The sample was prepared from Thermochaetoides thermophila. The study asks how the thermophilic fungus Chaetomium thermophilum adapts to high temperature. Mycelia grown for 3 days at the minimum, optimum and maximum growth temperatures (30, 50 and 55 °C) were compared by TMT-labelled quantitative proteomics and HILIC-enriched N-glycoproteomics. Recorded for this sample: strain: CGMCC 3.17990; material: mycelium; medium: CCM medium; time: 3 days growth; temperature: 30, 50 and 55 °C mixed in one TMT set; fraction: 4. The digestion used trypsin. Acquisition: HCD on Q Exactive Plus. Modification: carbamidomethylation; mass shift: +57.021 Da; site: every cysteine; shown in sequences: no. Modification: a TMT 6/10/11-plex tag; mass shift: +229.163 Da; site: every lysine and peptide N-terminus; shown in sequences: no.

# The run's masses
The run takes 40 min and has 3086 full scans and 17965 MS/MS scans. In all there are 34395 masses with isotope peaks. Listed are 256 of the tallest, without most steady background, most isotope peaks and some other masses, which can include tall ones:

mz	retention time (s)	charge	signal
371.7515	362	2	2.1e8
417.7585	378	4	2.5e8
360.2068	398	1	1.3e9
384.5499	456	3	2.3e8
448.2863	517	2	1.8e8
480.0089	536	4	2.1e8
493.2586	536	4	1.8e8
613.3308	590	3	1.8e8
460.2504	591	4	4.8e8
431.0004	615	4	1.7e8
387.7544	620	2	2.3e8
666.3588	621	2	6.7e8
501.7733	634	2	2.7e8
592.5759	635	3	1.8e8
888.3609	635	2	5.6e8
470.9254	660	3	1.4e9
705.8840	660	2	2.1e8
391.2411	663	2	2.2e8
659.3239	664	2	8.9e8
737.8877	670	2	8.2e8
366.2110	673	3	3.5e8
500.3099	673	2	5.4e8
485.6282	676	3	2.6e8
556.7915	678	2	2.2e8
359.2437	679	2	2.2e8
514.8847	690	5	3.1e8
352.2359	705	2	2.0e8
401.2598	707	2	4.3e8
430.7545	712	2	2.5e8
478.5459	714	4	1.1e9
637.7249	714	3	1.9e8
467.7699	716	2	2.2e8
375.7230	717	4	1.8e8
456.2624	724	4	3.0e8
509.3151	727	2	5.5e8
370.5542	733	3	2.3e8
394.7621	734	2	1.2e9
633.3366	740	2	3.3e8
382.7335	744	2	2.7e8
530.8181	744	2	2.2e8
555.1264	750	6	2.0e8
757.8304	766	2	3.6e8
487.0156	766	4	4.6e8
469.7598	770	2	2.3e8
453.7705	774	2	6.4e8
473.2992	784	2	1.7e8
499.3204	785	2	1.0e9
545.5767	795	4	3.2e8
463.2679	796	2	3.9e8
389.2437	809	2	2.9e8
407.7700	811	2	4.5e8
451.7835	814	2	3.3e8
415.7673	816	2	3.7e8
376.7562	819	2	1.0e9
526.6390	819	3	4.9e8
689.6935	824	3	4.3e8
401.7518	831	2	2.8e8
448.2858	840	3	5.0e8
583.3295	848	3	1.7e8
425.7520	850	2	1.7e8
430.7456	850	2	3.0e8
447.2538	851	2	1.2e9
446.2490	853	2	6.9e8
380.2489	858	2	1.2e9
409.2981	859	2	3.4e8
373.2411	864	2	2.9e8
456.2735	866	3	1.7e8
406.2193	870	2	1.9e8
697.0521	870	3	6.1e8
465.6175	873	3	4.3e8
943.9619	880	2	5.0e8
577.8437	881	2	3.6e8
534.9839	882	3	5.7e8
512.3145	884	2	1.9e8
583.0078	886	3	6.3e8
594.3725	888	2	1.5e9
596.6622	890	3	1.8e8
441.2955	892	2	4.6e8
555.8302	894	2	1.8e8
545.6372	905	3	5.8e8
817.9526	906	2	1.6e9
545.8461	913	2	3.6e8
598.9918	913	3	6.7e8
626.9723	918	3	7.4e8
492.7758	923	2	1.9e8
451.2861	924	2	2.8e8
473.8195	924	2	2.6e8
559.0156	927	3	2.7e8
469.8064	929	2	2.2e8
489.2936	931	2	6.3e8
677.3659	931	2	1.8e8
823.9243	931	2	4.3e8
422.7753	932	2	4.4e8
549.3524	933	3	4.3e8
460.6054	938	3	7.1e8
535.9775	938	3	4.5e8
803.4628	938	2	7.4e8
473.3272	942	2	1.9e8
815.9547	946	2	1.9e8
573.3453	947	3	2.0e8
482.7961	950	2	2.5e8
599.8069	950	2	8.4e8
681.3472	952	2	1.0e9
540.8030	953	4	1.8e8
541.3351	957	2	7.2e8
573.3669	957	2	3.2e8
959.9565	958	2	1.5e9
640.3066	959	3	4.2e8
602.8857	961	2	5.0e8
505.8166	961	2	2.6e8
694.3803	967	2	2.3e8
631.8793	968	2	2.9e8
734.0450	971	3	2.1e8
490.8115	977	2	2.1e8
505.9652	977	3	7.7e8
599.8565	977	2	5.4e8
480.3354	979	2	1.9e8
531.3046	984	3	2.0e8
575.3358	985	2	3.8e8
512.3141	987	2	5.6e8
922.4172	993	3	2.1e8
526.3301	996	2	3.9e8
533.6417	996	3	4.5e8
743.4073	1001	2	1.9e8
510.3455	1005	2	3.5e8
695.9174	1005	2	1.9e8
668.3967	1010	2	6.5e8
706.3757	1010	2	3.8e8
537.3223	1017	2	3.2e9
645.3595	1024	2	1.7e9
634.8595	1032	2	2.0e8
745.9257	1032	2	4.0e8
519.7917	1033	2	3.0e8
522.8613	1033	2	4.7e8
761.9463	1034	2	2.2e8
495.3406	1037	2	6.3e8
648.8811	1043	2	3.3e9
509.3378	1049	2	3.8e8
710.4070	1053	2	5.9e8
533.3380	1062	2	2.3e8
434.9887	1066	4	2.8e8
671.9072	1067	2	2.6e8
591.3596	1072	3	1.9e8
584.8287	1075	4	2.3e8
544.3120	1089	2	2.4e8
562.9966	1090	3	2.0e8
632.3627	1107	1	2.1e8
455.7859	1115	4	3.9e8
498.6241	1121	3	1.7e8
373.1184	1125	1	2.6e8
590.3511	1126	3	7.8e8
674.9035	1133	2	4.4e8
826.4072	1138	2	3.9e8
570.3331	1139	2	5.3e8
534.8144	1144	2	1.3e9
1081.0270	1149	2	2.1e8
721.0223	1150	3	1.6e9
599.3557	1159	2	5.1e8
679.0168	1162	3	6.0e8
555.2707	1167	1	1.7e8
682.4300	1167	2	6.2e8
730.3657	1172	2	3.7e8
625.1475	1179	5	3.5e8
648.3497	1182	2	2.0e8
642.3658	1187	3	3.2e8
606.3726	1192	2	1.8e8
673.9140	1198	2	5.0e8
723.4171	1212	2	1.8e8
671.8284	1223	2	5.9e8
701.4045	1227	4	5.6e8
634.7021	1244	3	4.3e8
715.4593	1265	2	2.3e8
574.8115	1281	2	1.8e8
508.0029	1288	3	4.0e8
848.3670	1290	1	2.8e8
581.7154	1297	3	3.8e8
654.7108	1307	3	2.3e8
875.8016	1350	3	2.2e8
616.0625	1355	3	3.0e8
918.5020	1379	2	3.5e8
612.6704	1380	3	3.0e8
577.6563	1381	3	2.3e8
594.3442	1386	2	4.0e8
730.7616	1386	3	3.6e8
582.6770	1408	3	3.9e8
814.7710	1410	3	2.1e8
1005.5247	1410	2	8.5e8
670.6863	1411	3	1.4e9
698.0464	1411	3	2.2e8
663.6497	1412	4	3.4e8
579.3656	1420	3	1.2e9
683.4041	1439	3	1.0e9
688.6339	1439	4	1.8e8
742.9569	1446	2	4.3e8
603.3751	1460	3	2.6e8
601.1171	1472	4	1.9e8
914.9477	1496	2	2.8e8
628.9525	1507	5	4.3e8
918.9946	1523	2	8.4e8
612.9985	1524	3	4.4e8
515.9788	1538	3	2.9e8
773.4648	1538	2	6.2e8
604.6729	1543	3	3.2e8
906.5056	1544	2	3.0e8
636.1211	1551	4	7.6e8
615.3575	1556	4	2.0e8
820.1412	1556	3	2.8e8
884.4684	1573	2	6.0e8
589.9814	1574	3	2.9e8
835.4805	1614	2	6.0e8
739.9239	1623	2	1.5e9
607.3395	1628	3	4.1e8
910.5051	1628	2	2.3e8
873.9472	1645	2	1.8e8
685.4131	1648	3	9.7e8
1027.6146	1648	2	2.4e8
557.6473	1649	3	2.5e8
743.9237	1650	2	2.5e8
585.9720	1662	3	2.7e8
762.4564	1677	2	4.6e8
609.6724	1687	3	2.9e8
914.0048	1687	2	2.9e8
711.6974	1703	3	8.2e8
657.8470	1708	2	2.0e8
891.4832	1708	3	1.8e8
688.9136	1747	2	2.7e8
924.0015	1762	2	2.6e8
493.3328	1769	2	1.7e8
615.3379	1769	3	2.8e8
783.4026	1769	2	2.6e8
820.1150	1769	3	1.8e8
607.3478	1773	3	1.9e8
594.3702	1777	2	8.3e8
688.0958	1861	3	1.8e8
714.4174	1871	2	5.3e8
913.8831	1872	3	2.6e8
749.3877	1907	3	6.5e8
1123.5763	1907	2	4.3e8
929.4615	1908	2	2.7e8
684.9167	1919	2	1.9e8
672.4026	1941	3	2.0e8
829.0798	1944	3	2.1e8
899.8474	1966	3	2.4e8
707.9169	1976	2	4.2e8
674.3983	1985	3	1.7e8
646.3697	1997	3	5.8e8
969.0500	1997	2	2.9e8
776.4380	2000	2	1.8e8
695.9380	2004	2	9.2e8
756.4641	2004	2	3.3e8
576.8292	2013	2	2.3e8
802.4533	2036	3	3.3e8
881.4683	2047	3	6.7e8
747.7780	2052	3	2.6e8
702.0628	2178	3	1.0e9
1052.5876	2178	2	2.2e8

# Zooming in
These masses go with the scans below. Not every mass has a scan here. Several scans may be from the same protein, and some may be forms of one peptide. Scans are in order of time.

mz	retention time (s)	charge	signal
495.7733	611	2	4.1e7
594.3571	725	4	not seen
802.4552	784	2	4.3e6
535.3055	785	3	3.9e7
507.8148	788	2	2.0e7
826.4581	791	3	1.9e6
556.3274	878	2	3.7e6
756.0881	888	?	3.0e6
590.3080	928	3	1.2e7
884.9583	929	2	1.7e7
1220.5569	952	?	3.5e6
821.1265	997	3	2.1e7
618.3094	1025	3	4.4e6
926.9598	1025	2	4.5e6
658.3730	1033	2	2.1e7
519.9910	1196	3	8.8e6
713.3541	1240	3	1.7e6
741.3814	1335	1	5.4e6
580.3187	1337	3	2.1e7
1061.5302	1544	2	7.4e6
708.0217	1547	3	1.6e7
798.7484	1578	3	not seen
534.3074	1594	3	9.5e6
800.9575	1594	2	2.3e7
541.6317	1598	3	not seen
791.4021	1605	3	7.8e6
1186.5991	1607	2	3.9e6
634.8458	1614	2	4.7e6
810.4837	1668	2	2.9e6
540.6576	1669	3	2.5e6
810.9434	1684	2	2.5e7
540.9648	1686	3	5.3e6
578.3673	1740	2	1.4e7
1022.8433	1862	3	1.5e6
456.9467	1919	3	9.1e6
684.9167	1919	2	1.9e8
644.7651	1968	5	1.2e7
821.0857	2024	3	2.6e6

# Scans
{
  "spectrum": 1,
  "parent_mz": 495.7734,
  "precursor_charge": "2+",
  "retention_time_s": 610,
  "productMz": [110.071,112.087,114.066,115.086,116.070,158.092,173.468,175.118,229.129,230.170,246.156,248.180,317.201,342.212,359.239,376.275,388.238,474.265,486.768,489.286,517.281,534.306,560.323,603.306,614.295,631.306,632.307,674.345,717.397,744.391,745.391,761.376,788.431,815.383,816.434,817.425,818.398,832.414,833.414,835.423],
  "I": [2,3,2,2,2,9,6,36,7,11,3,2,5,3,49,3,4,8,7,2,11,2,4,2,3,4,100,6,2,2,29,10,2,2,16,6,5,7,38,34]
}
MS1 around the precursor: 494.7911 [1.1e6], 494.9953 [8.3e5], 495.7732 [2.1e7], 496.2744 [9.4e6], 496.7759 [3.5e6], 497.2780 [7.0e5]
Labelled peaks:
imm(R-NH3): 112.087
y1-NH3: 158.092
y1: 175.118
y2-NH3: 229.129
tag ion: 230.170
y2: 246.156
b1: 317.201
y3-NH3: 342.212
y3: 359.239
b2: 388.238
y4: 474.265
precursor-H2O^2+: 486.768
a3: 489.286
b3: 517.281
y5: 603.306
b4-H2O: 614.295
b4: 632.307
y6: 674.345
a5: 717.397
b5: 745.391
a6: 788.431
b6: 816.434
Peptide: SAEDLAR
Probability correct: 0.99
Other candidates: nothing close
Source protein: Zinc finger domain-containing protein (CTHT_0005220, G0RY32, Chaetomium thermophilum)

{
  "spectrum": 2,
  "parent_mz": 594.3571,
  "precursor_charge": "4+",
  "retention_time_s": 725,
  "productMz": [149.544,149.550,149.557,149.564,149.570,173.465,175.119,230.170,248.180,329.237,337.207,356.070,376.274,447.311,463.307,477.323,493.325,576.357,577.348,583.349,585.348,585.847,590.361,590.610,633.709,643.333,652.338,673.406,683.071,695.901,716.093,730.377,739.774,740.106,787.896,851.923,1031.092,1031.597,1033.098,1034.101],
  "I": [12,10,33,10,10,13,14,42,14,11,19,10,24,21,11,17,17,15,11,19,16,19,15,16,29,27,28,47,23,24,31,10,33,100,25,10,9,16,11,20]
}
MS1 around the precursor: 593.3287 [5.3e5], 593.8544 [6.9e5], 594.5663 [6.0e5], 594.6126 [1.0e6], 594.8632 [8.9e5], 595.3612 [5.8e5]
Labelled peaks: none
Peptide: unidentified

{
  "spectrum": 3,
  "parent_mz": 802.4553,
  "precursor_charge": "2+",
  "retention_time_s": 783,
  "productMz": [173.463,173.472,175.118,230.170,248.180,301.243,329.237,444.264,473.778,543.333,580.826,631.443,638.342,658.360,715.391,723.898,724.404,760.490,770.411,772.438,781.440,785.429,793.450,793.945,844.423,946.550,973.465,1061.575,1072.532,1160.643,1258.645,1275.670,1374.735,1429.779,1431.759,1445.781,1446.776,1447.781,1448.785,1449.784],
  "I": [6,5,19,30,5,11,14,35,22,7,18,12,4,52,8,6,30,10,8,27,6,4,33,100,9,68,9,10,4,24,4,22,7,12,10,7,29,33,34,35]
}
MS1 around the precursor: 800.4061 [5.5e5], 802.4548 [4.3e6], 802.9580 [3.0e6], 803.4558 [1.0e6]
Labelled peaks:
y1: 175.118
tag ion: 230.170
a1: 301.243
b1: 329.237
b2: 444.264
y6^2+: 473.778
b3: 543.333
y8^2+: 580.826
y3: 631.443
y9^2+: 638.342
b4: 658.360
y4: 760.490
precursor-H2O^2+: 793.450
precursor-NH3^2+: 793.945
b6: 844.423
y6: 946.550
b7: 973.465
y7: 1061.575
b8: 1072.532
y8: 1160.643
y9-NH3: 1258.645
y9: 1275.670
b9: 1429.779
Peptide: VDVDGEEVKR
Probability correct: 0.99
Other candidates: nothing close
Source protein: Putative transcription factor (CTHT_0036900, G0S7M9, Chaetomium thermophilum)

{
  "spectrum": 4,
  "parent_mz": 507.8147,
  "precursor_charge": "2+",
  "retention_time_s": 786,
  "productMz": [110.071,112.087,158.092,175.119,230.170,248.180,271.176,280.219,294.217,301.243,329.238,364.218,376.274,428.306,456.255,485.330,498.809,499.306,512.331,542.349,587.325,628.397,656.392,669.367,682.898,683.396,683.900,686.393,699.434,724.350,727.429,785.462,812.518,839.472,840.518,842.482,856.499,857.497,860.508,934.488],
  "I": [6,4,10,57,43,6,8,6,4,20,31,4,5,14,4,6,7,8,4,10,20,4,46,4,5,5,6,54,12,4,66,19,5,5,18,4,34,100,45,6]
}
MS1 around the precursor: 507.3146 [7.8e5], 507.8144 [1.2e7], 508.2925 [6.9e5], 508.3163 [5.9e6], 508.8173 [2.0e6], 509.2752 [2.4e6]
Labelled peaks:
imm(R-NH3): 112.087
y1-NH3: 158.092
y1: 175.119
tag ion: 230.170
y2-NH3: 271.176
a1: 301.243
b1: 329.238
b2: 428.306
y4-NH3: 456.255
b3: 485.330
precursor-H2O^2+: 498.809
precursor-NH3^2+: 499.306
b4: 542.349
y6: 587.325
a5: 628.397
b5: 656.392
y7-NH3: 669.367
y7: 686.393
a6: 699.434
b6: 727.429
a7: 812.518
b7: 840.518
Peptide: VVGGNALR
Probability correct: 0.99
Other candidates: nothing close
Source protein: Dipeptidase (CTHT_0029230, G0S835, Chaetomium thermophilum)

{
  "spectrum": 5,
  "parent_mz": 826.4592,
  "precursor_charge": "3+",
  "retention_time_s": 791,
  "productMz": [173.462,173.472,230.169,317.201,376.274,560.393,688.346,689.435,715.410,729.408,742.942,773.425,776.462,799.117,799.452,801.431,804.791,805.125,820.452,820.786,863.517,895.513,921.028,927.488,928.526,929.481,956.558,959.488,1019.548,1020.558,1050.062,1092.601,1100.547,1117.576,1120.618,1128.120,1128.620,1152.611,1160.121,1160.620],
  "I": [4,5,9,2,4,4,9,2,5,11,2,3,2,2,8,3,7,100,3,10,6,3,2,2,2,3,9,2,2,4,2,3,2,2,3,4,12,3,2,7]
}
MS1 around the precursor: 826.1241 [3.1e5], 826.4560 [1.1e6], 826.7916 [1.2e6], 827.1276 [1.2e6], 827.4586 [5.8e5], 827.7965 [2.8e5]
Labelled peaks:
tag ion: 230.169
b1: 317.201
y1: 376.274
y3: 560.393
b4: 688.346
y4: 689.435
b9^2+: 729.408
y5: 776.462
b5: 801.431
precursor-CH4SO^3+: 805.125
precursor-H2O^3+: 820.452
precursor-NH3^3+: 820.786
y12-CH4SO^2+: 863.517
y12^2+: 895.513
b6: 929.481
y7-CH4SO: 956.558
b13^2+: 959.488
y7: 1020.558
b8: 1100.547
Peptide: SQQDIQGNKPM(+15.99)SEALK
Probability correct: 0.99
Other candidates: nothing close
Source protein: dynamin GTPase (CTHT_0059440, G0SER5, Chaetomium thermophilum)

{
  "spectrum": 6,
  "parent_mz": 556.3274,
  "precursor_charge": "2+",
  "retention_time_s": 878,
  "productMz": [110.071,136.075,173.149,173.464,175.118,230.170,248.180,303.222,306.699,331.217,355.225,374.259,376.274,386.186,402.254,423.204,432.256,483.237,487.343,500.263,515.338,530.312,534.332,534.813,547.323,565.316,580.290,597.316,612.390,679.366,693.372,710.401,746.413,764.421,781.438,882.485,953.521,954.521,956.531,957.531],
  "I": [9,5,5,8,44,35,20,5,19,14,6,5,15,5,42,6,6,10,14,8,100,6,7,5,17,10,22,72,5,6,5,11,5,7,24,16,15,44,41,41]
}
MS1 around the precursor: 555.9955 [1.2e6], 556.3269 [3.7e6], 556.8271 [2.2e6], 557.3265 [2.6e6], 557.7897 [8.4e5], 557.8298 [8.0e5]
Labelled peaks:
y1: 175.118
tag ion: 230.170
a1: 303.222
b1: 331.217
a2: 374.259
y3-NH3: 386.186
b2: 402.254
int(PPPM): 423.204
y4-NH3: 483.237
a3: 487.343
y4: 500.263
b3: 515.338
precursor-H2O^2+: 547.323
y5-NH3: 580.290
y5: 597.316
b4: 612.390
y6-NH3: 693.372
y6: 710.401
y7: 781.438
Peptide: TAIPPPMR
Probability correct: 0.99
Other candidates: nothing close
Source protein: aldehyde dehydrogenase (NAD(+)) (CTHT_0012800, G0S195, Chaetomium thermophilum)

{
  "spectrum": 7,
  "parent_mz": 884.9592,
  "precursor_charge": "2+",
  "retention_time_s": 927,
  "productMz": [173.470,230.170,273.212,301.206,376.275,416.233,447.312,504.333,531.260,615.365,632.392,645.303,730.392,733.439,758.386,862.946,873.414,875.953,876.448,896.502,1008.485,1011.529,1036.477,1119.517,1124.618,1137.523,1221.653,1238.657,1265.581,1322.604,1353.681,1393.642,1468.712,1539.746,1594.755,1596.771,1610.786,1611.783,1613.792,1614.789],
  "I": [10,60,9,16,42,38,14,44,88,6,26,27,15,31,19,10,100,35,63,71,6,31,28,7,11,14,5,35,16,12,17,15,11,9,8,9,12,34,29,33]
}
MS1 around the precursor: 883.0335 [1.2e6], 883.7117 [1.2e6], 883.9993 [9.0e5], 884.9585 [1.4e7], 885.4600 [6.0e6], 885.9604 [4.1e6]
Labelled peaks:
tag ion: 230.170
a1: 273.212
b1: 301.206
y1: 376.275
b2: 416.233
y2: 447.312
y3: 504.333
b3: 531.260
y4-NH3: 615.365
y4: 632.392
b4: 645.303
a5: 730.392
y5: 733.439
b5: 758.386
b6: 873.414
precursor-H2O^2+: 875.953
precursor-NH3^2+: 876.448
y6: 896.502
a7: 1008.485
y7: 1011.529
b7: 1036.477
b8-H2O: 1119.517
y8: 1124.618
b8: 1137.523
y9: 1238.657
b9: 1265.581
b10: 1322.604
y10: 1353.681
b11: 1393.642
y11: 1468.712
Peptide: ADDNLDYTQGAK
Probability correct: 0.99
Other candidates: nothing close
Source protein: dynamin GTPase (CTHT_0059440, G0SER5, Chaetomium thermophilum)

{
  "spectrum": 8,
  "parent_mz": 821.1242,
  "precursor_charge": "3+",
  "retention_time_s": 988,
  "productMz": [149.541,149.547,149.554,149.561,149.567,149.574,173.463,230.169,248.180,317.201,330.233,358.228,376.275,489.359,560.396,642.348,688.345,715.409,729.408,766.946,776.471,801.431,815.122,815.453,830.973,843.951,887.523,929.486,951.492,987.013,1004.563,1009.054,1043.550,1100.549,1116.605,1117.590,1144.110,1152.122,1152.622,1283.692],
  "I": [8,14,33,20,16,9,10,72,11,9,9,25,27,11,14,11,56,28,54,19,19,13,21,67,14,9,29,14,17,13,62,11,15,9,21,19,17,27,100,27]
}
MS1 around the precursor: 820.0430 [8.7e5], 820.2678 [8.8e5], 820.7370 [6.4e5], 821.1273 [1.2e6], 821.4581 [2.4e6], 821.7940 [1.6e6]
Compared with scan 5, the neutral mass is about 16.01 Da lighter. Shared peaks include scan 5's b4, b5, b6, b8, b9^2+, y1, y3 and y5. Shifted by that mass, divided by the ion's charge: scan 5's b13^2+ to 951.492, y7 to 1004.563, y12^2+ to 887.523.
Labelled peaks:
tag ion: 230.169
b1: 317.201
y1: 376.275
y2: 489.359
y3: 560.396
b4: 688.345
b9^2+: 729.408
y10^2+: 766.946
y5: 776.471
b5: 801.431
precursor-H2O^3+: 815.122
precursor-NH3^3+: 815.453
y11^2+: 830.973
y12^2+: 887.523
b6: 929.486
b13^2+: 951.492
b14^2+: 987.013
y7: 1004.563
y14^2+: 1009.054
b15^2+: 1043.550
b8: 1100.549
Peptide: SQQDIQGNKPMSEALK
Probability correct: 0.99
Other candidates: nothing close
Source protein: dynamin GTPase (CTHT_0059440, G0SER5, Chaetomium thermophilum)

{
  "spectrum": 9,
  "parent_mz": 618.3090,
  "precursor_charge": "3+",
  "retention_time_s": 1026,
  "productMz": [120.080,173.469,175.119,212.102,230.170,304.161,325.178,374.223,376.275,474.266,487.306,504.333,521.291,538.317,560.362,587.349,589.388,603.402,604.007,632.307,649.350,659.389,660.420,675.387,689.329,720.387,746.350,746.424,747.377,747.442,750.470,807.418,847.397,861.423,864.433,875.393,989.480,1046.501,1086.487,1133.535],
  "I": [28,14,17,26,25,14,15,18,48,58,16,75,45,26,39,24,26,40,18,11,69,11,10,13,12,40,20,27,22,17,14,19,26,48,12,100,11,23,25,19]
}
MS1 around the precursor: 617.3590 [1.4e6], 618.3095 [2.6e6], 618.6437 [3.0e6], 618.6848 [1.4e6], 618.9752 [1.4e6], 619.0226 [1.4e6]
Labelled peaks:
imm(F): 120.080
y1: 175.119
tag ion: 230.170
y2: 304.161
b2: 374.223
y4: 474.266
b3: 521.291
y5: 587.349
b4: 649.350
b5: 720.387
y6: 747.377
b6: 807.418
y7: 861.423
b7: 864.433
y8: 989.480
y9: 1046.501
y10: 1133.535
Peptide: GSFQASGQNCIGIER
Probability correct: 0.99
Other candidates: nothing close
Source protein: aldehyde dehydrogenase (NAD(+)) (CTHT_0012800, G0S195, Chaetomium thermophilum)

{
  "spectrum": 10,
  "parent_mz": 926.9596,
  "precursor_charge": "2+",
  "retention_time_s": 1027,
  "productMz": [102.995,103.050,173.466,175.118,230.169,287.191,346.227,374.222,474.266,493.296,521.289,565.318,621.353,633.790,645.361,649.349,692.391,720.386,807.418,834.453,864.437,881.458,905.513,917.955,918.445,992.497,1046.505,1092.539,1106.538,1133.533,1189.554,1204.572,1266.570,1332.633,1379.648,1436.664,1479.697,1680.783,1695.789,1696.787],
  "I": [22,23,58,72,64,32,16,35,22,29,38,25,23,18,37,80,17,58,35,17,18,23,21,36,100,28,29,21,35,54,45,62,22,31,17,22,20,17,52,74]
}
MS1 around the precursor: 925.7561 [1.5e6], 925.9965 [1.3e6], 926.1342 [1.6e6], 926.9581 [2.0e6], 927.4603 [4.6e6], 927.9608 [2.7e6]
Same neutral mass as scan 9, in a different charge state and at about the same time. Shared peaks include that scan's b4, b5, b6, b7, y1, y4, y9 and y10.
Labelled peaks:
y1: 175.118
tag ion: 230.169
b1: 287.191
a2: 346.227
b2: 374.222
y4: 474.266
a3: 493.296
b3: 521.289
a4: 621.353
b4: 649.349
a5: 692.391
b5: 720.386
b6: 807.418
b7: 864.437
precursor-H2O^2+: 917.955
precursor-NH3^2+: 918.445
b8: 992.497
y9: 1046.505
b9: 1106.538
y10: 1133.533
y11: 1204.572
b10: 1266.570
y12: 1332.633
b11: 1379.648
b12: 1436.664
y13: 1479.697
Peptide: GSFQASGQNCIGIER
Probability correct: 0.99
Other candidates: nothing close
Source protein: aldehyde dehydrogenase (NAD(+)) (CTHT_0012800, G0S195, Chaetomium thermophilum)

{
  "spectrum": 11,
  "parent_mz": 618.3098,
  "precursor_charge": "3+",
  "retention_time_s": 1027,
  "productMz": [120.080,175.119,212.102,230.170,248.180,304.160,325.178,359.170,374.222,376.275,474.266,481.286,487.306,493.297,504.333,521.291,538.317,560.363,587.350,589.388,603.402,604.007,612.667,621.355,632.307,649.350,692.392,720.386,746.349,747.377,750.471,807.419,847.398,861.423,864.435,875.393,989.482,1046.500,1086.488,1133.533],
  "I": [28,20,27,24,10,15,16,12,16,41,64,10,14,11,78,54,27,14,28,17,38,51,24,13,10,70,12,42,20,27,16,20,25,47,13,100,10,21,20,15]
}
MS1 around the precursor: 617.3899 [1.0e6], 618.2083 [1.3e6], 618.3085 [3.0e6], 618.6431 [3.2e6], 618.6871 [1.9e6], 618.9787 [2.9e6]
The same precursor as scan 9 and at about the same time. The peaks in common include scan 9's y2, y4, y5, y6, y7, y8, y9 and y10.
Labelled peaks:
imm(F): 120.080
y1: 175.119
tag ion: 230.170
y2: 304.160
b2: 374.222
y4: 474.266
a3: 493.297
b3: 521.291
y5: 587.350
a4: 621.355
b4: 649.350
a5: 692.392
b5: 720.386
y6: 747.377
b6: 807.419
y7: 861.423
b7: 864.435
y8: 989.482
y9: 1046.500
y10: 1133.533
Peptide: GSFQASGQNCIGIER
Probability correct: 0.99
Other candidates: nothing close
Source protein: aldehyde dehydrogenase (NAD(+)) (CTHT_0012800, G0S195, Chaetomium thermophilum)

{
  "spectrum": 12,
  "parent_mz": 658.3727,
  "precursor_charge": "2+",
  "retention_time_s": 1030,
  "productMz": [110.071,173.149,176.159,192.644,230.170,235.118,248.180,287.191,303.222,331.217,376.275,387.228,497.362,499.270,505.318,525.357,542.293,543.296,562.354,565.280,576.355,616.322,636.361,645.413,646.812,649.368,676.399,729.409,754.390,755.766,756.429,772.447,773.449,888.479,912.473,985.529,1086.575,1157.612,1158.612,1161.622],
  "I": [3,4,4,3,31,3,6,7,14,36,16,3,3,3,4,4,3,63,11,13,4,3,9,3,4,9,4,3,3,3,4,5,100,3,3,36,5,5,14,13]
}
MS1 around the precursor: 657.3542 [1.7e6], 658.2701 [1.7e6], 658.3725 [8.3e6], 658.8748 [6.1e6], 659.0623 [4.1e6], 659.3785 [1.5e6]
Labelled peaks:
tag ion: 230.170
a1: 303.222
b1: 331.217
y1: 376.275
y4^2+: 387.228
b3: 543.296
y2: 562.354
precursor-H2O^2+: 649.368
y3: 676.399
b5: 754.390
y4-NH3: 756.429
y4: 773.449
y5: 888.479
y6: 985.529
Peptide: TPDPNWK
Probability correct: 0.99
Other candidates: nothing close
Source protein: Putative FMN binding protein (CTHT_0022230, G0S418, Chaetomium thermophilum)

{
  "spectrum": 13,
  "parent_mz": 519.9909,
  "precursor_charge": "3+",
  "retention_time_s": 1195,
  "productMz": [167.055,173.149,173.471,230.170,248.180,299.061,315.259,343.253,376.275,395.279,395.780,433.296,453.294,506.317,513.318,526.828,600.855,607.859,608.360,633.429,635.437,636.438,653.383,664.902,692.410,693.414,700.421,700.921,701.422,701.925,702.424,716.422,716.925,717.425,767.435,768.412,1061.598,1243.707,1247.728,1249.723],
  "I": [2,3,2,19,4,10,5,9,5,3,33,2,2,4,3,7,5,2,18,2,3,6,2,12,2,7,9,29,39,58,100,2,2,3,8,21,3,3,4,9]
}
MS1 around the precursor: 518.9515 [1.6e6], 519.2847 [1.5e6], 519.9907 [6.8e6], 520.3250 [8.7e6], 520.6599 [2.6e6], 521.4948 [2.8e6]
Labelled peaks:
tag ion: 230.170
a1: 315.259
b1: 343.253
y1: 376.275
y3^2+: 395.780
y4^2+: 453.294
b2: 506.317
y5^2+: 526.828
y6^2+: 608.360
b3: 653.383
b4: 768.412
Peptide: LYFDGKK
Probability correct: 0.98
Other candidates: nothing close
Source protein: Protein-lysine N-methyltransferase EFM4 (EFM4, G0S6J0, Chaetomium thermophilum)

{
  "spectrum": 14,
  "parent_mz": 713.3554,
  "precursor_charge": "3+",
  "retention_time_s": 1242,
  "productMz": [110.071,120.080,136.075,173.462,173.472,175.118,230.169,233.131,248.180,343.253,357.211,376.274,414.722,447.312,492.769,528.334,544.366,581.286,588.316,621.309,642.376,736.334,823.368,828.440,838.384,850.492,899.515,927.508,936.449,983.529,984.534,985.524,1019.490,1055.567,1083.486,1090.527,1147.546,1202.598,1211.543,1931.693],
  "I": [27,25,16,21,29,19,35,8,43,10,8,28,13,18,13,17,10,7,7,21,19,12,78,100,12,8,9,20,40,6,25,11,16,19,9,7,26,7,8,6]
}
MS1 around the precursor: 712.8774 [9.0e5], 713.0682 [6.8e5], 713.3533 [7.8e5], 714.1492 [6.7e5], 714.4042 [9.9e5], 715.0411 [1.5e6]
Labelled peaks:
imm(F): 120.080
y1: 175.118
tag ion: 230.169
b1: 343.253
b3: 528.334
y5: 621.309
b4: 642.376
y6: 736.334
y7: 823.368
b6: 828.440
a7: 899.515
b7: 927.508
y8: 936.449
b8: 984.534
y9-CH4SO: 1019.490
b9: 1055.567
y9: 1083.486
y10-CH4SO: 1090.527
y11-CH4SO: 1147.546
b10: 1202.598
y11: 1211.543
Peptide: LGQNADVGAM(+15.99)ISDNNFAR
Probability correct: 0.99
Other candidates: nothing close
Source protein: aldehyde dehydrogenase (NAD(+)) (CTHT_0012800, G0S195, Chaetomium thermophilum)

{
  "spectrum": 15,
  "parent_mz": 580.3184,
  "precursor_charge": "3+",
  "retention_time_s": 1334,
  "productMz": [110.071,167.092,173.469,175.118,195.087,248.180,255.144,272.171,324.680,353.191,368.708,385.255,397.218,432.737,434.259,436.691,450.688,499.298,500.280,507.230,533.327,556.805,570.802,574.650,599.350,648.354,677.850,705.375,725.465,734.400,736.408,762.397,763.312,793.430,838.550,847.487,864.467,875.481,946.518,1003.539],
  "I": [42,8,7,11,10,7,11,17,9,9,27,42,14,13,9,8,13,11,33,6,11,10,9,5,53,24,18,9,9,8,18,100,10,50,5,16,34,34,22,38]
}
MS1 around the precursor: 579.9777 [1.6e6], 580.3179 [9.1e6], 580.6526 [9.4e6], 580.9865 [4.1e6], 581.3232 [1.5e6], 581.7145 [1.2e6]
Labelled peaks:
imm(H): 110.071
int(GH-CO): 167.092
y1: 175.118
int(GH): 195.087
y2-NH3: 255.144
y2: 272.171
y6^2+: 368.708
y3: 385.255
y7^2+: 397.218
y8^2+: 432.737
b2: 434.259
y4: 500.280
b3: 533.327
b10^2+: 570.802
y5: 599.350
b4: 648.354
b12^2+: 677.850
b5: 705.375
a6: 734.400
y6: 736.408
b6: 762.397
y7: 793.430
a7: 847.487
y8: 864.467
b7: 875.481
b8: 946.518
b9: 1003.539
Peptide: GFVDGGLAGHVDIPR
Probability correct: 0.99
Other candidates: nothing close
Source protein: Dipeptidase (CTHT_0029230, G0S835, Chaetomium thermophilum)

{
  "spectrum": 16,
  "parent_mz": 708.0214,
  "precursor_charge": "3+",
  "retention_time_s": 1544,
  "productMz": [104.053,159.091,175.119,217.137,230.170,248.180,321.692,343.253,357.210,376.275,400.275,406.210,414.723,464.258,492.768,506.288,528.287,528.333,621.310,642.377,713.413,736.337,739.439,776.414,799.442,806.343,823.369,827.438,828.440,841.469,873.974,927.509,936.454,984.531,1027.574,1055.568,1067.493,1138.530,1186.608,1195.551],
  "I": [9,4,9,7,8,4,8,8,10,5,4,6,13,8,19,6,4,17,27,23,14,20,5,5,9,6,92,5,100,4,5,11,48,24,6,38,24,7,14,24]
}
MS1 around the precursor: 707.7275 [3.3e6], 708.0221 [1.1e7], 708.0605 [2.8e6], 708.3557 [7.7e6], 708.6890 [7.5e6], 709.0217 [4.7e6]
Relative to scan 14, the neutral mass is about 16.00 Da lighter. Recurring here: that scan's b7, b8, b9, y1, y5, y6, y7 and y8. Shifted by that mass: scan 14's b10 to 1186.608, y9 to 1067.493, y11 to 1195.551.
Labelled peaks:
imm(M): 104.053
y1: 175.119
tag ion: 230.170
b1: 343.253
b2: 400.275
b3: 528.333
y5: 621.310
b4: 642.377
b5: 713.413
y6: 736.337
y7-NH3: 806.343
y7: 823.369
b6: 828.440
b7: 927.509
y8: 936.454
b8: 984.531
a9: 1027.574
b9: 1055.568
y9: 1067.493
y10: 1138.530
b10: 1186.608
y11: 1195.551
Peptide: LGQNADVGAMISDNNFAR
Probability correct: 0.99
Other candidates: nothing close
Source protein: aldehyde dehydrogenase (NAD(+)) (CTHT_0012800, G0S195, Chaetomium thermophilum)

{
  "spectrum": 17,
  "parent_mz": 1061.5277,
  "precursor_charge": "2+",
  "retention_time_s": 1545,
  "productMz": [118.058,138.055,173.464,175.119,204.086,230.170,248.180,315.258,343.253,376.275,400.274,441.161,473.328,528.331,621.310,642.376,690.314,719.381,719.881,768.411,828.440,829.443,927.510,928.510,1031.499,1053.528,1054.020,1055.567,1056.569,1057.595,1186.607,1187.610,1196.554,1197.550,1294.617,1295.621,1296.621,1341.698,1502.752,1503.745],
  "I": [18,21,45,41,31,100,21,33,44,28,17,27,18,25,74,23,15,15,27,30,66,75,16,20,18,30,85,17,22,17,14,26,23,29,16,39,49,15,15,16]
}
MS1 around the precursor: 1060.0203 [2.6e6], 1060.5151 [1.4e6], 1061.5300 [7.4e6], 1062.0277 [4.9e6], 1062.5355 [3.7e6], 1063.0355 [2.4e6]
Same neutral mass as scan 16, in a different charge state and at about the same time. Recurring here: that scan's b3, b4, b6, b7, b9, b10, y1 and y5.
Labelled peaks:
y1: 175.119
tag ion: 230.170
a1: 315.258
b1: 343.253
b2: 400.274
b3: 528.331
y5: 621.310
b4: 642.376
b6: 828.440
b7: 927.510
b9: 1055.567
b9 M+1: 1056.569
b10: 1186.607
y12: 1294.617
Peptide: LGQNADVGAMISDNNFAR
Probability correct: 0.99
Other candidates: nothing close
Source protein: aldehyde dehydrogenase (NAD(+)) (CTHT_0012800, G0S195, Chaetomium thermophilum)

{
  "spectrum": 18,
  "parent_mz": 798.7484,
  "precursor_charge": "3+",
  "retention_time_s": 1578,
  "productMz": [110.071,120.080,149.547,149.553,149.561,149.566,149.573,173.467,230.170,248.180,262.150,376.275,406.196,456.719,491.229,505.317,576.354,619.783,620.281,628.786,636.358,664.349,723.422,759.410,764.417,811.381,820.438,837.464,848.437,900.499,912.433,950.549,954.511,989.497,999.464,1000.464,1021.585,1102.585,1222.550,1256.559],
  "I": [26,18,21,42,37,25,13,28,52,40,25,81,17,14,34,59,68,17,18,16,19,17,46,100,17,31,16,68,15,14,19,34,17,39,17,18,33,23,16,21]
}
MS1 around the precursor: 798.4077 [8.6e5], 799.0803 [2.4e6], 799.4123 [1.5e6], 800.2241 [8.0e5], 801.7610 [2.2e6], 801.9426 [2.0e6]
Labelled peaks:
imm(F): 120.080
tag ion: 230.170
y1: 376.275
y2: 505.317
y3: 576.354
a4: 636.358
b4: 664.349
y4: 723.422
b5: 811.381
y5-NH3: 820.438
y5: 837.464
b6-CH4SO: 848.437
b6: 912.433
y6: 950.549
b7: 999.464
b7 M+1: 1000.464
y7: 1021.585
b10-H2O: 1256.559
Peptide: FTEGM(+15.99)TSSTSVAINFAEK
Probability correct: 0.99
Other candidates: nothing close
Source protein: Phosphoenolpyruvate carboxykinase (ATP) (CTHT_0044390, G0S935, Chaetomium thermophilum)

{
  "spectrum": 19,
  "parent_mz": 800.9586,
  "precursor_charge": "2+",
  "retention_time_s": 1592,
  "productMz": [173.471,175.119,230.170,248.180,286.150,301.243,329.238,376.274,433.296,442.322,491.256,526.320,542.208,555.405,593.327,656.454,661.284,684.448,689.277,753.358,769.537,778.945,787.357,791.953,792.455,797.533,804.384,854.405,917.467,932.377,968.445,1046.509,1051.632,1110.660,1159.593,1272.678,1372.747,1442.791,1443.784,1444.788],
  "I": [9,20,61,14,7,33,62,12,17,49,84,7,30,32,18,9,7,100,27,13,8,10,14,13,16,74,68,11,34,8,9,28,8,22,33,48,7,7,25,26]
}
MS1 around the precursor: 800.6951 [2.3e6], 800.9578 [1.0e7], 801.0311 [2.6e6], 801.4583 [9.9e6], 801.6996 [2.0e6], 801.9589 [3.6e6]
Labelled peaks:
y1: 175.119
tag ion: 230.170
y2-NH3: 286.150
a1: 301.243
b1: 329.238
b2: 442.322
y4: 491.256
b3: 555.405
a4: 656.454
b4: 684.448
a5: 769.537
y7-NH3: 787.357
precursor-H2O^2+: 791.953
precursor-H2O^2+ M+1: 792.455
b5: 797.533
y7: 804.384
y8: 917.467
y9: 1046.509
b8: 1110.660
y10: 1159.593
y11: 1272.678
Peptide: VLLEIPTDTSQR
Probability correct: 0.99
Other candidates: nothing close
Source protein: COP9 signalosome complex subunit 4 (CTHT_0003680, G0RZP3, Chaetomium thermophilum)

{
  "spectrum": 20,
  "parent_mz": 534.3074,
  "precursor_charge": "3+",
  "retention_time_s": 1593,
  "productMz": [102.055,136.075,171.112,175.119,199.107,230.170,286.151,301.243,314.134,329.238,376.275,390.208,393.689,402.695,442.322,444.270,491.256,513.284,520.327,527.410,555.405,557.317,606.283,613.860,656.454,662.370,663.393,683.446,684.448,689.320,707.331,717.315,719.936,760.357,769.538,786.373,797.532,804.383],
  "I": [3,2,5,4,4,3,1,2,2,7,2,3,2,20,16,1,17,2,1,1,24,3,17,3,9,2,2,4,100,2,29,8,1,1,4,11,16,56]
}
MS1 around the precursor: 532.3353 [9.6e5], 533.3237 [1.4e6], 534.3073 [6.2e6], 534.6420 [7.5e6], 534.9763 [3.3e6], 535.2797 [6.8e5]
The same neutral mass as scan 19, at another charge and at about the same time. Recurring here: scan 19's b1, b2, b3, b4, b5, y1, y4 and y7.
Labelled peaks:
imm(E): 102.055
int(PT-CO): 171.112
y1: 175.119
int(PT): 199.107
tag ion: 230.170
y2-NH3: 286.151
a1: 301.243
int(PTD): 314.134
b1: 329.238
y3: 390.208
y7-H2O^2+: 393.689
y7^2+: 402.695
b2: 442.322
y4: 491.256
a3: 527.410
b3: 555.405
y5: 606.283
a4: 656.454
b4: 684.448
y6-H2O: 689.320
y6: 707.331
a5: 769.538
y7-H2O: 786.373
b5: 797.532
y7: 804.383
Peptide: VLLEIPTDTSQR
Probability correct: 0.99
Other candidates: nothing close
Source protein: COP9 signalosome complex subunit 4 (CTHT_0003680, G0RZP3, Chaetomium thermophilum)

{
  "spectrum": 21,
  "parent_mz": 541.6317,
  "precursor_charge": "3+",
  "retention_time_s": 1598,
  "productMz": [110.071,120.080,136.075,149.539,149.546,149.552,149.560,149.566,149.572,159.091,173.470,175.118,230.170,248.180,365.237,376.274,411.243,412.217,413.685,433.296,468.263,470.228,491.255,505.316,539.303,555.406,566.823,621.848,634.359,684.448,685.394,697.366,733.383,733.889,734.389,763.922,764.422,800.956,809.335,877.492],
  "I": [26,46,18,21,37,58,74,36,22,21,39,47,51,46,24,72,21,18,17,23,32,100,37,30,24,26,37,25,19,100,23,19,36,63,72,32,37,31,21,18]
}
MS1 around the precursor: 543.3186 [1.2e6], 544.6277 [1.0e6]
Labelled peaks:
y1: 175.118
tag ion: 230.170
y7^2+: 413.685
y8^2+: 470.228
y4: 491.255
b3: 555.406
b4: 684.448
y7-NH3: 809.335
Peptide: VLLEIPTDTSQR plus a sodium ion in place of a proton (+21.982 Da), site not determined
Probability correct: 0.40
Other candidates: nothing close
Source protein: COP9 signalosome complex subunit 4 (CTHT_0003680, G0RZP3, Chaetomium thermophilum), if the peptide is right

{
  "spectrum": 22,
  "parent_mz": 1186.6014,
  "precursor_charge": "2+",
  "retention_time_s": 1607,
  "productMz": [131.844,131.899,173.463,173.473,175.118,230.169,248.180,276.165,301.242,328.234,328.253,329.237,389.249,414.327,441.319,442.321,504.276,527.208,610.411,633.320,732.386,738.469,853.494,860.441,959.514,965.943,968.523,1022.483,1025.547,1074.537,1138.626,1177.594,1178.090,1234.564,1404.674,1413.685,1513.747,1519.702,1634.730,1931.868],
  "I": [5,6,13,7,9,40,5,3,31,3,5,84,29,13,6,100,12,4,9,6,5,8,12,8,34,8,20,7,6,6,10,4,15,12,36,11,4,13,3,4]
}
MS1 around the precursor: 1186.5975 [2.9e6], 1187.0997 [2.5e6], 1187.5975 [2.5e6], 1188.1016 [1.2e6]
Labelled peaks:
y1: 175.118
tag ion: 230.169
y2: 276.165
a1: 301.242
b1: 329.237
y3: 389.249
a2: 414.327
b2: 442.321
y4: 504.276
int(PAQDD): 527.208
b4: 610.411
y5: 633.320
y6: 732.386
b5: 738.469
b6: 853.494
y7: 860.441
y8: 959.514
y17^2+: 965.943
b7: 968.523
y18^2+: 1022.483
b8: 1025.547
y9: 1074.537
b9: 1138.626
precursor-H2O^2+: 1177.594
precursor-NH3^2+: 1178.090
y10: 1234.564
y12: 1404.674
b11: 1413.685
y13: 1519.702
y14: 1634.730
Peptide: VLPAQDDGICDVQVEDLTR
Probability correct: 0.99
Other candidates: nothing close
Source protein: Putative tRNA (cytidine(32)/guanosine(34)-2'-O)-methyltransferase (CTHT_0040920, G0SA41, Chaetomium thermophilum)

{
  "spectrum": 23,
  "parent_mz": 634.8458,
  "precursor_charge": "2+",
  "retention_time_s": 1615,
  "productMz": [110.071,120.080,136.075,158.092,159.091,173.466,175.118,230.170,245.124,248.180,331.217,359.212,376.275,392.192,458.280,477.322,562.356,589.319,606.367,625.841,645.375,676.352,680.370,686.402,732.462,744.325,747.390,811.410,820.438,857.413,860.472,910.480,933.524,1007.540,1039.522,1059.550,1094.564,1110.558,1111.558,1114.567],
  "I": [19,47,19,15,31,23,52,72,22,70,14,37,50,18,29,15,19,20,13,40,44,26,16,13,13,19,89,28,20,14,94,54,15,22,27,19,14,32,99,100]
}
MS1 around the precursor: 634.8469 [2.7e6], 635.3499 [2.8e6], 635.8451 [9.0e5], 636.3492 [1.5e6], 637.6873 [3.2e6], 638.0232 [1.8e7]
Labelled peaks:
imm(F): 120.080
y1-NH3: 158.092
y1: 175.118
tag ion: 230.170
y2-NH3: 245.124
a1: 331.217
b1: 359.212
y3-NH3: 392.192
b2: 458.280
b3: 589.319
precursor-H2O^2+: 625.841
b4: 676.352
y6: 680.370
b5: 747.390
y7: 811.410
b6: 860.472
y8: 910.480
b7: 1007.540
b8: 1094.564
Peptide: EVMSAIFSR
Probability correct: 0.99
Other candidates: nothing close
Source protein: Putative transcriptional coactivator HFI1 protein (CTHT_0063310, G0SED0, Chaetomium thermophilum)

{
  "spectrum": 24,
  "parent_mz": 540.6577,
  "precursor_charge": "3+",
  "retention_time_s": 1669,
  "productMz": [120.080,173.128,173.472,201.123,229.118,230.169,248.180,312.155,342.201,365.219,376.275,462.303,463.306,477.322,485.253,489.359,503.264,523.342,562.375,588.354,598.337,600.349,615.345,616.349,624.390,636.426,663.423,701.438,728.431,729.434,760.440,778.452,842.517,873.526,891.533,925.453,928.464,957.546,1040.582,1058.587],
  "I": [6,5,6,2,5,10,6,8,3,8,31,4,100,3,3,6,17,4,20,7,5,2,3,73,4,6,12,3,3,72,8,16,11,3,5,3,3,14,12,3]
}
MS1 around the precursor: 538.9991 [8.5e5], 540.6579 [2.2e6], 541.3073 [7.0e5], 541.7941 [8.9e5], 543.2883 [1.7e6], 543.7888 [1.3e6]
Labelled peaks:
int(SI-CO): 173.128
int(SI): 201.123
int(LD): 229.118
tag ion: 230.169
int(ILD): 342.201
y1: 376.275
y2: 463.306
b3-H2O: 485.253
b3: 503.264
y3: 562.375
a4: 588.354
b4-H2O: 598.337
b4: 616.349
y4: 663.423
a5: 701.438
b5: 729.434
y5-H2O: 760.440
y5: 778.452
b6: 842.517
y6-H2O: 873.526
y6: 891.533
b7: 957.546
b8-H2O: 1040.582
b8: 1058.587
Peptide: DASIILDTVSK
Probability correct: 0.99
Other candidates: nothing close
Source protein: aldehyde dehydrogenase (NAD(+)) (CTHT_0012800, G0S195, Chaetomium thermophilum)

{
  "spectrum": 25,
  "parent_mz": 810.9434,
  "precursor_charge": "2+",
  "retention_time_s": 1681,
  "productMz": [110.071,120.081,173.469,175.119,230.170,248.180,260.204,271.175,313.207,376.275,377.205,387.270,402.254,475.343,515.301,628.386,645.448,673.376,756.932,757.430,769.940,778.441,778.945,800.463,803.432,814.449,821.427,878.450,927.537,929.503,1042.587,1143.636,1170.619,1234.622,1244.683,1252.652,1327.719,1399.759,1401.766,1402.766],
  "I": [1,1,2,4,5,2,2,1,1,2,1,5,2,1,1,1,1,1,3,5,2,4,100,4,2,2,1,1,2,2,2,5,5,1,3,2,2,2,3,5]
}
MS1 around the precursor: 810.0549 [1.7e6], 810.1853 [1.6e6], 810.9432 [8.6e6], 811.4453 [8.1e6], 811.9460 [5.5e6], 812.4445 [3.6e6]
Labelled peaks:
y1: 175.119
tag ion: 230.170
y2-NH3: 271.175
b1: 377.205
y3: 387.270
b3-CH4SO: 515.301
b4-CH4SO: 628.386
b5-CH4SO: 757.430
precursor-CH4SO^2+: 778.945
y7: 800.463
b6-CH4SO: 814.449
b5: 821.427
b6: 878.450
b7-CH4SO: 927.537
y8: 929.503
y9: 1042.587
y10: 1143.636
b9-CH4SO: 1170.619
b9: 1234.622
y11: 1244.683
Peptide: M(+15.99)TTLEGLQDVLR
Probability correct: 0.99
Other candidates: nothing close
Source protein: Protein-lysine N-methyltransferase EFM4 (EFM4, G0S6J0, Chaetomium thermophilum)

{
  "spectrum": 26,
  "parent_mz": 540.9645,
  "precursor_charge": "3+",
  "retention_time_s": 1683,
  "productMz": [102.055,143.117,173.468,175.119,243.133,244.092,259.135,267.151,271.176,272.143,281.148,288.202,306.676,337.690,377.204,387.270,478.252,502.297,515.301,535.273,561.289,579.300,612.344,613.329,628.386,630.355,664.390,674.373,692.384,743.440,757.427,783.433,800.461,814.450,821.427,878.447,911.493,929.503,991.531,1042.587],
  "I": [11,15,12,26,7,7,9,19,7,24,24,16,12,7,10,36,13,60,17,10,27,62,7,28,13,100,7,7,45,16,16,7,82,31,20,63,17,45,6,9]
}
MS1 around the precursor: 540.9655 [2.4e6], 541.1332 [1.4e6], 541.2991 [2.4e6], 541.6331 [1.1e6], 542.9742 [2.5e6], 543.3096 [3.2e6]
Same neutral mass as scan 25, at another charge and at about the same time. Shared peaks include that scan's b1, b5, b6, y1, y3, y7, y8 and y9.
Labelled peaks:
imm(E): 102.055
y1: 175.119
int(LE): 243.133
int(QD): 244.092
y2-NH3: 271.176
y2: 288.202
y5-H2O^2+: 306.676
b1: 377.204
y3: 387.270
b2: 478.252
y4: 502.297
b3-CH4SO: 515.301
b3-H2O: 561.289
b3: 579.300
y5-H2O: 612.344
y5-NH3: 613.329
b4-CH4SO: 628.386
y5: 630.355
a4: 664.390
b4-H2O: 674.373
b4: 692.384
y6: 743.440
b5-CH4SO: 757.427
y7-NH3: 783.433
y7: 800.461
b6-CH4SO: 814.450
b5: 821.427
b6: 878.447
y8-H2O: 911.493
y8: 929.503
b7: 991.531
y9: 1042.587
Peptide: M(+15.99)TTLEGLQDVLR
Probability correct: 0.99
Other candidates: nothing close
Source protein: Protein-lysine N-methyltransferase EFM4 (EFM4, G0S6J0, Chaetomium thermophilum)

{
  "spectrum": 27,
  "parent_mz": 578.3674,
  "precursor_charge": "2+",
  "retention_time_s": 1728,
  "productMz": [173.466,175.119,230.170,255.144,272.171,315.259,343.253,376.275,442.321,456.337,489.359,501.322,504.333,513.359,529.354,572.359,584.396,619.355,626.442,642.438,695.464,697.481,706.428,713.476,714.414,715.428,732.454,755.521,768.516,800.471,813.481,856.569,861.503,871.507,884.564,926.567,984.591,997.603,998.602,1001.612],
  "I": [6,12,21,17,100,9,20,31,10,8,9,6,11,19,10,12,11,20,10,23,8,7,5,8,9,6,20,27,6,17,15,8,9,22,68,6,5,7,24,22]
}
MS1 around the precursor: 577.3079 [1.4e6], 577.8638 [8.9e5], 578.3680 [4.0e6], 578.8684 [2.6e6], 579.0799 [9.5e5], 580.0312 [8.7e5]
Labelled peaks:
y1: 175.119
tag ion: 230.170
y2-NH3: 255.144
y2: 272.171
a1: 315.259
b1: 343.253
b2: 442.321
b3: 529.354
b4: 642.438
y6: 714.414
b5: 755.521
y7: 813.481
a6: 856.569
b6: 884.564
Peptide: LVSLLEPR
Probability correct: 0.99
Other candidates: nothing close
Source protein: aldehyde dehydrogenase (NAD(+)) (CTHT_0012800, G0S195, Chaetomium thermophilum)
Probably mixed in: LLQLAEESGSVK (3+), giving y1 376.275, b2 456.337, b3 584.396, b4 697.481, y5 706.428, b5 768.516

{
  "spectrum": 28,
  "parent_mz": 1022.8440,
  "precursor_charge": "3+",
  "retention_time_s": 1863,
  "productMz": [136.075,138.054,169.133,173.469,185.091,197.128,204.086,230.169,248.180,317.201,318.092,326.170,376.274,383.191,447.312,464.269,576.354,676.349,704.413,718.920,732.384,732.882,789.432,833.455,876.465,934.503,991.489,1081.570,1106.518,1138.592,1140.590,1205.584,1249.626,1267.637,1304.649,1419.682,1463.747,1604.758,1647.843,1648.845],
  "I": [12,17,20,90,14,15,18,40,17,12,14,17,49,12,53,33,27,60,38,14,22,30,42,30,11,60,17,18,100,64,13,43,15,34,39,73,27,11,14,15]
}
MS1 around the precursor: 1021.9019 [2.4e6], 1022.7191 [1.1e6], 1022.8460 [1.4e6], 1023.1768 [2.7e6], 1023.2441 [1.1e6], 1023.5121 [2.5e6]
Labelled peaks:
int(PV-CO): 169.133
int(PS): 185.091
int(PV): 197.128
tag ion: 230.169
b1: 317.201
int(SDD): 318.092
int(PDL): 326.170
y1: 376.274
int(PVEG): 383.191
y2: 447.312
b2: 464.269
y3: 576.354
b4: 676.349
y4: 704.413
y11^2+: 732.384
y11^2+ M+1: 732.882
b5: 789.432
y5: 833.455
b6: 876.465
y6: 934.503
b7: 991.489
y7: 1081.570
b8: 1106.518
y8: 1138.592
b9: 1205.584
y9-H2O: 1249.626
y9: 1267.637
b10: 1304.649
b11: 1419.682
y11: 1463.747
y13: 1647.843
y13 M+1: 1648.845
Peptide: SFPDLSDDVVDPSPVEGFTEQEAK
Probability correct: 0.99
Other candidates: nothing close
Source protein: Sec39 domain-containing protein (CTHT_0065010, G0SG47, Chaetomium thermophilum)

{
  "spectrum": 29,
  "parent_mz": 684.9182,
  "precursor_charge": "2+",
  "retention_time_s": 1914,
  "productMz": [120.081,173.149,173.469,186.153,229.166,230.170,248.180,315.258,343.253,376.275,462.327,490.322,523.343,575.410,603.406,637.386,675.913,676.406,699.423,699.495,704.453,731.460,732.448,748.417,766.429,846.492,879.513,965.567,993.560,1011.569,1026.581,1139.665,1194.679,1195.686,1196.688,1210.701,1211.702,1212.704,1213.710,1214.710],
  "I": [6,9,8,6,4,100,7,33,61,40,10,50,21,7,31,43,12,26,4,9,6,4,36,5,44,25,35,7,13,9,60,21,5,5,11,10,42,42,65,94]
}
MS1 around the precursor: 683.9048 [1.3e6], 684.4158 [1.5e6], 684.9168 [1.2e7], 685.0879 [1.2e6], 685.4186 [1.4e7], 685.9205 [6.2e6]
Labelled peaks:
imm(F): 120.081
tag ion: 230.170
a1: 315.258
b1: 343.253
y1: 376.275
a2: 462.327
b2: 490.322
y2: 523.343
a3: 575.410
b3: 603.406
y3: 637.386
precursor-H2O^2+: 675.913
precursor-NH3^2+: 676.406
a4: 704.453
b4: 732.448
y4-H2O: 748.417
y4: 766.429
b5: 846.492
y5: 879.513
a6: 965.567
b6: 993.560
y6: 1026.581
Peptide: LFLENFK
Probability correct: 0.99
Other candidates: nothing close
Source protein: Phosphoenolpyruvate carboxykinase (ATP) (CTHT_0044390, G0S935, Chaetomium thermophilum)

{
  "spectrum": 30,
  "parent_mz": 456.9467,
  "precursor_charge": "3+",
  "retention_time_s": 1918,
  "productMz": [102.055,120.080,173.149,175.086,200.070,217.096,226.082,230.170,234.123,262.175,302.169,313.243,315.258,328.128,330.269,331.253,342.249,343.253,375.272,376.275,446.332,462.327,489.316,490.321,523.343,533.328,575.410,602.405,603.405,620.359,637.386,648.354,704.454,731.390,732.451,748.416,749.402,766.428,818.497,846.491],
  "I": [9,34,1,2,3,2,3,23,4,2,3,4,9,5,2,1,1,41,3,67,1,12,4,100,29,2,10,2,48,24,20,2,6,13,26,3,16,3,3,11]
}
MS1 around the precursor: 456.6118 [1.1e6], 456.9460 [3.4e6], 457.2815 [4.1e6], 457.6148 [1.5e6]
Same neutral mass as scan 29, in a different charge state and at about the same time. Shared peaks include that scan's b2, b3, b4, b5, y1, y2, y3 and y4.
Labelled peaks:
imm(E): 102.055
imm(F): 120.080
tag ion: 230.170
y2^2+: 262.175
a1: 315.258
b1: 343.253
y1: 376.275
a2: 462.327
b2: 490.321
y2: 523.343
a3: 575.410
b3: 603.405
y3-NH3: 620.359
y3: 637.386
a4: 704.454
b4: 732.451
y4-H2O: 748.416
y4-NH3: 749.402
y4: 766.428
a5: 818.497
b5: 846.491
Peptide: LFLENFK
Probability correct: 0.99
Other candidates: nothing close
Source protein: Phosphoenolpyruvate carboxykinase (ATP) (CTHT_0044390, G0S935, Chaetomium thermophilum)

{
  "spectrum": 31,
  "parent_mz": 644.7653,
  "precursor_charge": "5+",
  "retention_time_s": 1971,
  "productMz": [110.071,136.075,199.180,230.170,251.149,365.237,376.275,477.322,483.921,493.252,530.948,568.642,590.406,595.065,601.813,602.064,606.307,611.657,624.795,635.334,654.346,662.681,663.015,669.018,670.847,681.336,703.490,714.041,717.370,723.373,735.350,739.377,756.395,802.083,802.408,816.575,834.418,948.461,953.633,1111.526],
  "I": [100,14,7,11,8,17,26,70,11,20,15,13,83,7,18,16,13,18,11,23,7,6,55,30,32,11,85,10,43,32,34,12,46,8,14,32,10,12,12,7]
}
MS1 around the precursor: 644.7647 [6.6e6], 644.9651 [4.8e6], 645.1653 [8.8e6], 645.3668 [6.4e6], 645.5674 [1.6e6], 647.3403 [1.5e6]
Labelled peaks: none
Peptide: no reliable match

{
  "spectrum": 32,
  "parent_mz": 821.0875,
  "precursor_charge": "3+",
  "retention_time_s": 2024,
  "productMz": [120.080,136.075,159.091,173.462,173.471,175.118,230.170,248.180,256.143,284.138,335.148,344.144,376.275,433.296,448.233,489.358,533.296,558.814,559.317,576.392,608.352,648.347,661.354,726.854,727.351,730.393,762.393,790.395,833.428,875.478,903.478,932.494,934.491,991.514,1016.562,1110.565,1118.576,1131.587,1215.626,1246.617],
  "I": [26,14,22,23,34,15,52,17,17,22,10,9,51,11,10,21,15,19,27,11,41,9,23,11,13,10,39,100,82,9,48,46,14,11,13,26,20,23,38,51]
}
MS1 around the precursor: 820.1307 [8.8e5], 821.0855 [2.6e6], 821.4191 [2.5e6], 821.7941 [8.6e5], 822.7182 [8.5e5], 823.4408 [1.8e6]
Labelled peaks:
imm(W): 159.091
y1: 175.118
tag ion: 230.170
int(PW-CO): 256.143
int(PW): 284.138
y2: 335.148
int(LDD): 344.144
y3: 448.233
b3: 533.296
y5: 648.347
b4: 661.354
y6: 762.393
b5: 790.395
y7: 833.428
a6: 875.478
b6: 903.478
y8: 932.494
b7: 1016.562
y9: 1118.576
b8: 1131.587
y10: 1215.626
b9: 1246.617
Peptide: ATMQEILDDPWVANTVICR
Probability correct: 0.99
Other candidates: nothing close
Source protein: non-specific serine/threonine protein kinase (CTHT_0031400, G0S4L2, Chaetomium thermophilum)

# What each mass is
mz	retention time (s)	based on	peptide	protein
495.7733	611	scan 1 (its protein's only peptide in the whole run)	SAEDLAR	Zinc finger domain-containing protein (G0RY32) (rests on one peptide)
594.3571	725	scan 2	not assigned	-
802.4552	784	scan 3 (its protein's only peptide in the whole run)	VDVDGEEVKR	Putative transcription factor (G0S7M9) (rests on one peptide)
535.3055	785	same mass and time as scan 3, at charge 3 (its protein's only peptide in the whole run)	VDVDGEEVKR	Putative transcription factor (G0S7M9) (rests on one peptide)
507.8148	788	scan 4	VVGGNALR	Dipeptidase (G0S835)
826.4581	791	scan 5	SQQDIQGNKPM(+15.99)SEALK	dynamin GTPase (G0SER5)
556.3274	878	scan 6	TAIPPPMR	aldehyde dehydrogenase (NAD(+)) (G0S195)
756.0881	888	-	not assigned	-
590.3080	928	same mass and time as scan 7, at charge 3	ADDNLDYTQGAK	dynamin GTPase (G0SER5)
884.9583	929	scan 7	ADDNLDYTQGAK	dynamin GTPase (G0SER5)
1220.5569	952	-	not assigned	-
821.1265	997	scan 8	SQQDIQGNKPMSEALK	dynamin GTPase (G0SER5)
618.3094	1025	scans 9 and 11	GSFQASGQNCIGIER	aldehyde dehydrogenase (NAD(+)) (G0S195)
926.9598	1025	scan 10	GSFQASGQNCIGIER	aldehyde dehydrogenase (NAD(+)) (G0S195)
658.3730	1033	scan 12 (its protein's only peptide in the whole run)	TPDPNWK	Putative FMN binding protein (G0S418) (rests on one peptide)
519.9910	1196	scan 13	LYFDGKK	EFM4
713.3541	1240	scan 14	LGQNADVGAM(+15.99)ISDNNFAR	aldehyde dehydrogenase (NAD(+)) (G0S195)
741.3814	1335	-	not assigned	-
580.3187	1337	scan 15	GFVDGGLAGHVDIPR	Dipeptidase (G0S835)
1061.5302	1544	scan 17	LGQNADVGAMISDNNFAR	aldehyde dehydrogenase (NAD(+)) (G0S195)
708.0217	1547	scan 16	LGQNADVGAMISDNNFAR	aldehyde dehydrogenase (NAD(+)) (G0S195)
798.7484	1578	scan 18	FTEGM(+15.99)TSSTSVAINFAEK	Phosphoenolpyruvate carboxykinase (ATP) (G0S935)
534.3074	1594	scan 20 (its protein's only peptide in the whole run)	VLLEIPTDTSQR	COP9 signalosome complex subunit 4 (G0RZP3) (rests on one peptide)
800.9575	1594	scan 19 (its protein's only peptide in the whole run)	VLLEIPTDTSQR	COP9 signalosome complex subunit 4 (G0RZP3) (rests on one peptide)
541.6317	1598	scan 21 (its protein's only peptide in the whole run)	VLLEIPTDTSQR plus a sodium ion in place of a proton (+21.982 Da), site not determined (only a guess)	COP9 signalosome complex subunit 4 (G0RZP3), if the peptide is right (rests on one peptide)
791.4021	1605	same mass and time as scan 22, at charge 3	VLPAQDDGICDVQVEDLTR	Putative tRNA (cytidine(32)/guanosine(34)-2'-O)-methyltransferase (G0SA41)
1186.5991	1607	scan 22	VLPAQDDGICDVQVEDLTR	Putative tRNA (cytidine(32)/guanosine(34)-2'-O)-methyltransferase (G0SA41)
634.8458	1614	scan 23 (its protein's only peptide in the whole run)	EVMSAIFSR	Putative transcriptional coactivator HFI1 protein (G0SED0) (rests on one peptide)
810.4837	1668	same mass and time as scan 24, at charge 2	DASIILDTVSK	aldehyde dehydrogenase (NAD(+)) (G0S195)
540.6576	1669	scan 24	DASIILDTVSK	aldehyde dehydrogenase (NAD(+)) (G0S195)
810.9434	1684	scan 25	M(+15.99)TTLEGLQDVLR	EFM4
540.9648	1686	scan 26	M(+15.99)TTLEGLQDVLR	EFM4
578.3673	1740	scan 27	LVSLLEPR	aldehyde dehydrogenase (NAD(+)) (G0S195)
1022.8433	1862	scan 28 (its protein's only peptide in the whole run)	SFPDLSDDVVDPSPVEGFTEQEAK	Sec39 domain-containing protein (G0SG47) (rests on one peptide)
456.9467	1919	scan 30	LFLENFK	Phosphoenolpyruvate carboxykinase (ATP) (G0S935)
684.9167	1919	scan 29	LFLENFK	Phosphoenolpyruvate carboxykinase (ATP) (G0S935)
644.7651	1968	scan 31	not assigned	-
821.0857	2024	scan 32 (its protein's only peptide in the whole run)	ATMQEILDDPWVANTVICR	non-specific serine/threonine protein kinase (G0S4L2) (rests on one peptide)

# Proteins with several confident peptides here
- Scans 4 and 15: 2 peptides of Dipeptidase (CTHT_0029230, G0S835, Chaetomium thermophilum). These scans cover residues 104-118 and 422-429 of its 457 residues.
- Scans 5, 7 and 8: 2 peptides of dynamin GTPase (CTHT_0059440, G0SER5, Chaetomium thermophilum). These scans cover residues 243-258 and 670-681 of its 788 residues.
- Scans 6, 9, 10, 11, 14, 16, 17, 24 and 27: 5 peptides of aldehyde dehydrogenase (NAD(+)) (CTHT_0012800, G0S195, Chaetomium thermophilum). These scans cover residues 325-335, 348-362, 373-380, 386-403 and 562-569 of its 608 residues.
- Scans 13, 25 and 26: 2 peptides of Protein-lysine N-methyltransferase EFM4 (EFM4, G0S6J0, Chaetomium thermophilum). These scans cover residues 637-643 and 785-796 of its 1237 residues.
- Scans 18, 29 and 30: 2 peptides of Phosphoenolpyruvate carboxykinase (ATP) (CTHT_0044390, G0S935, Chaetomium thermophilum). These scans cover residues 228-245 and 571-577 of its 594 residues.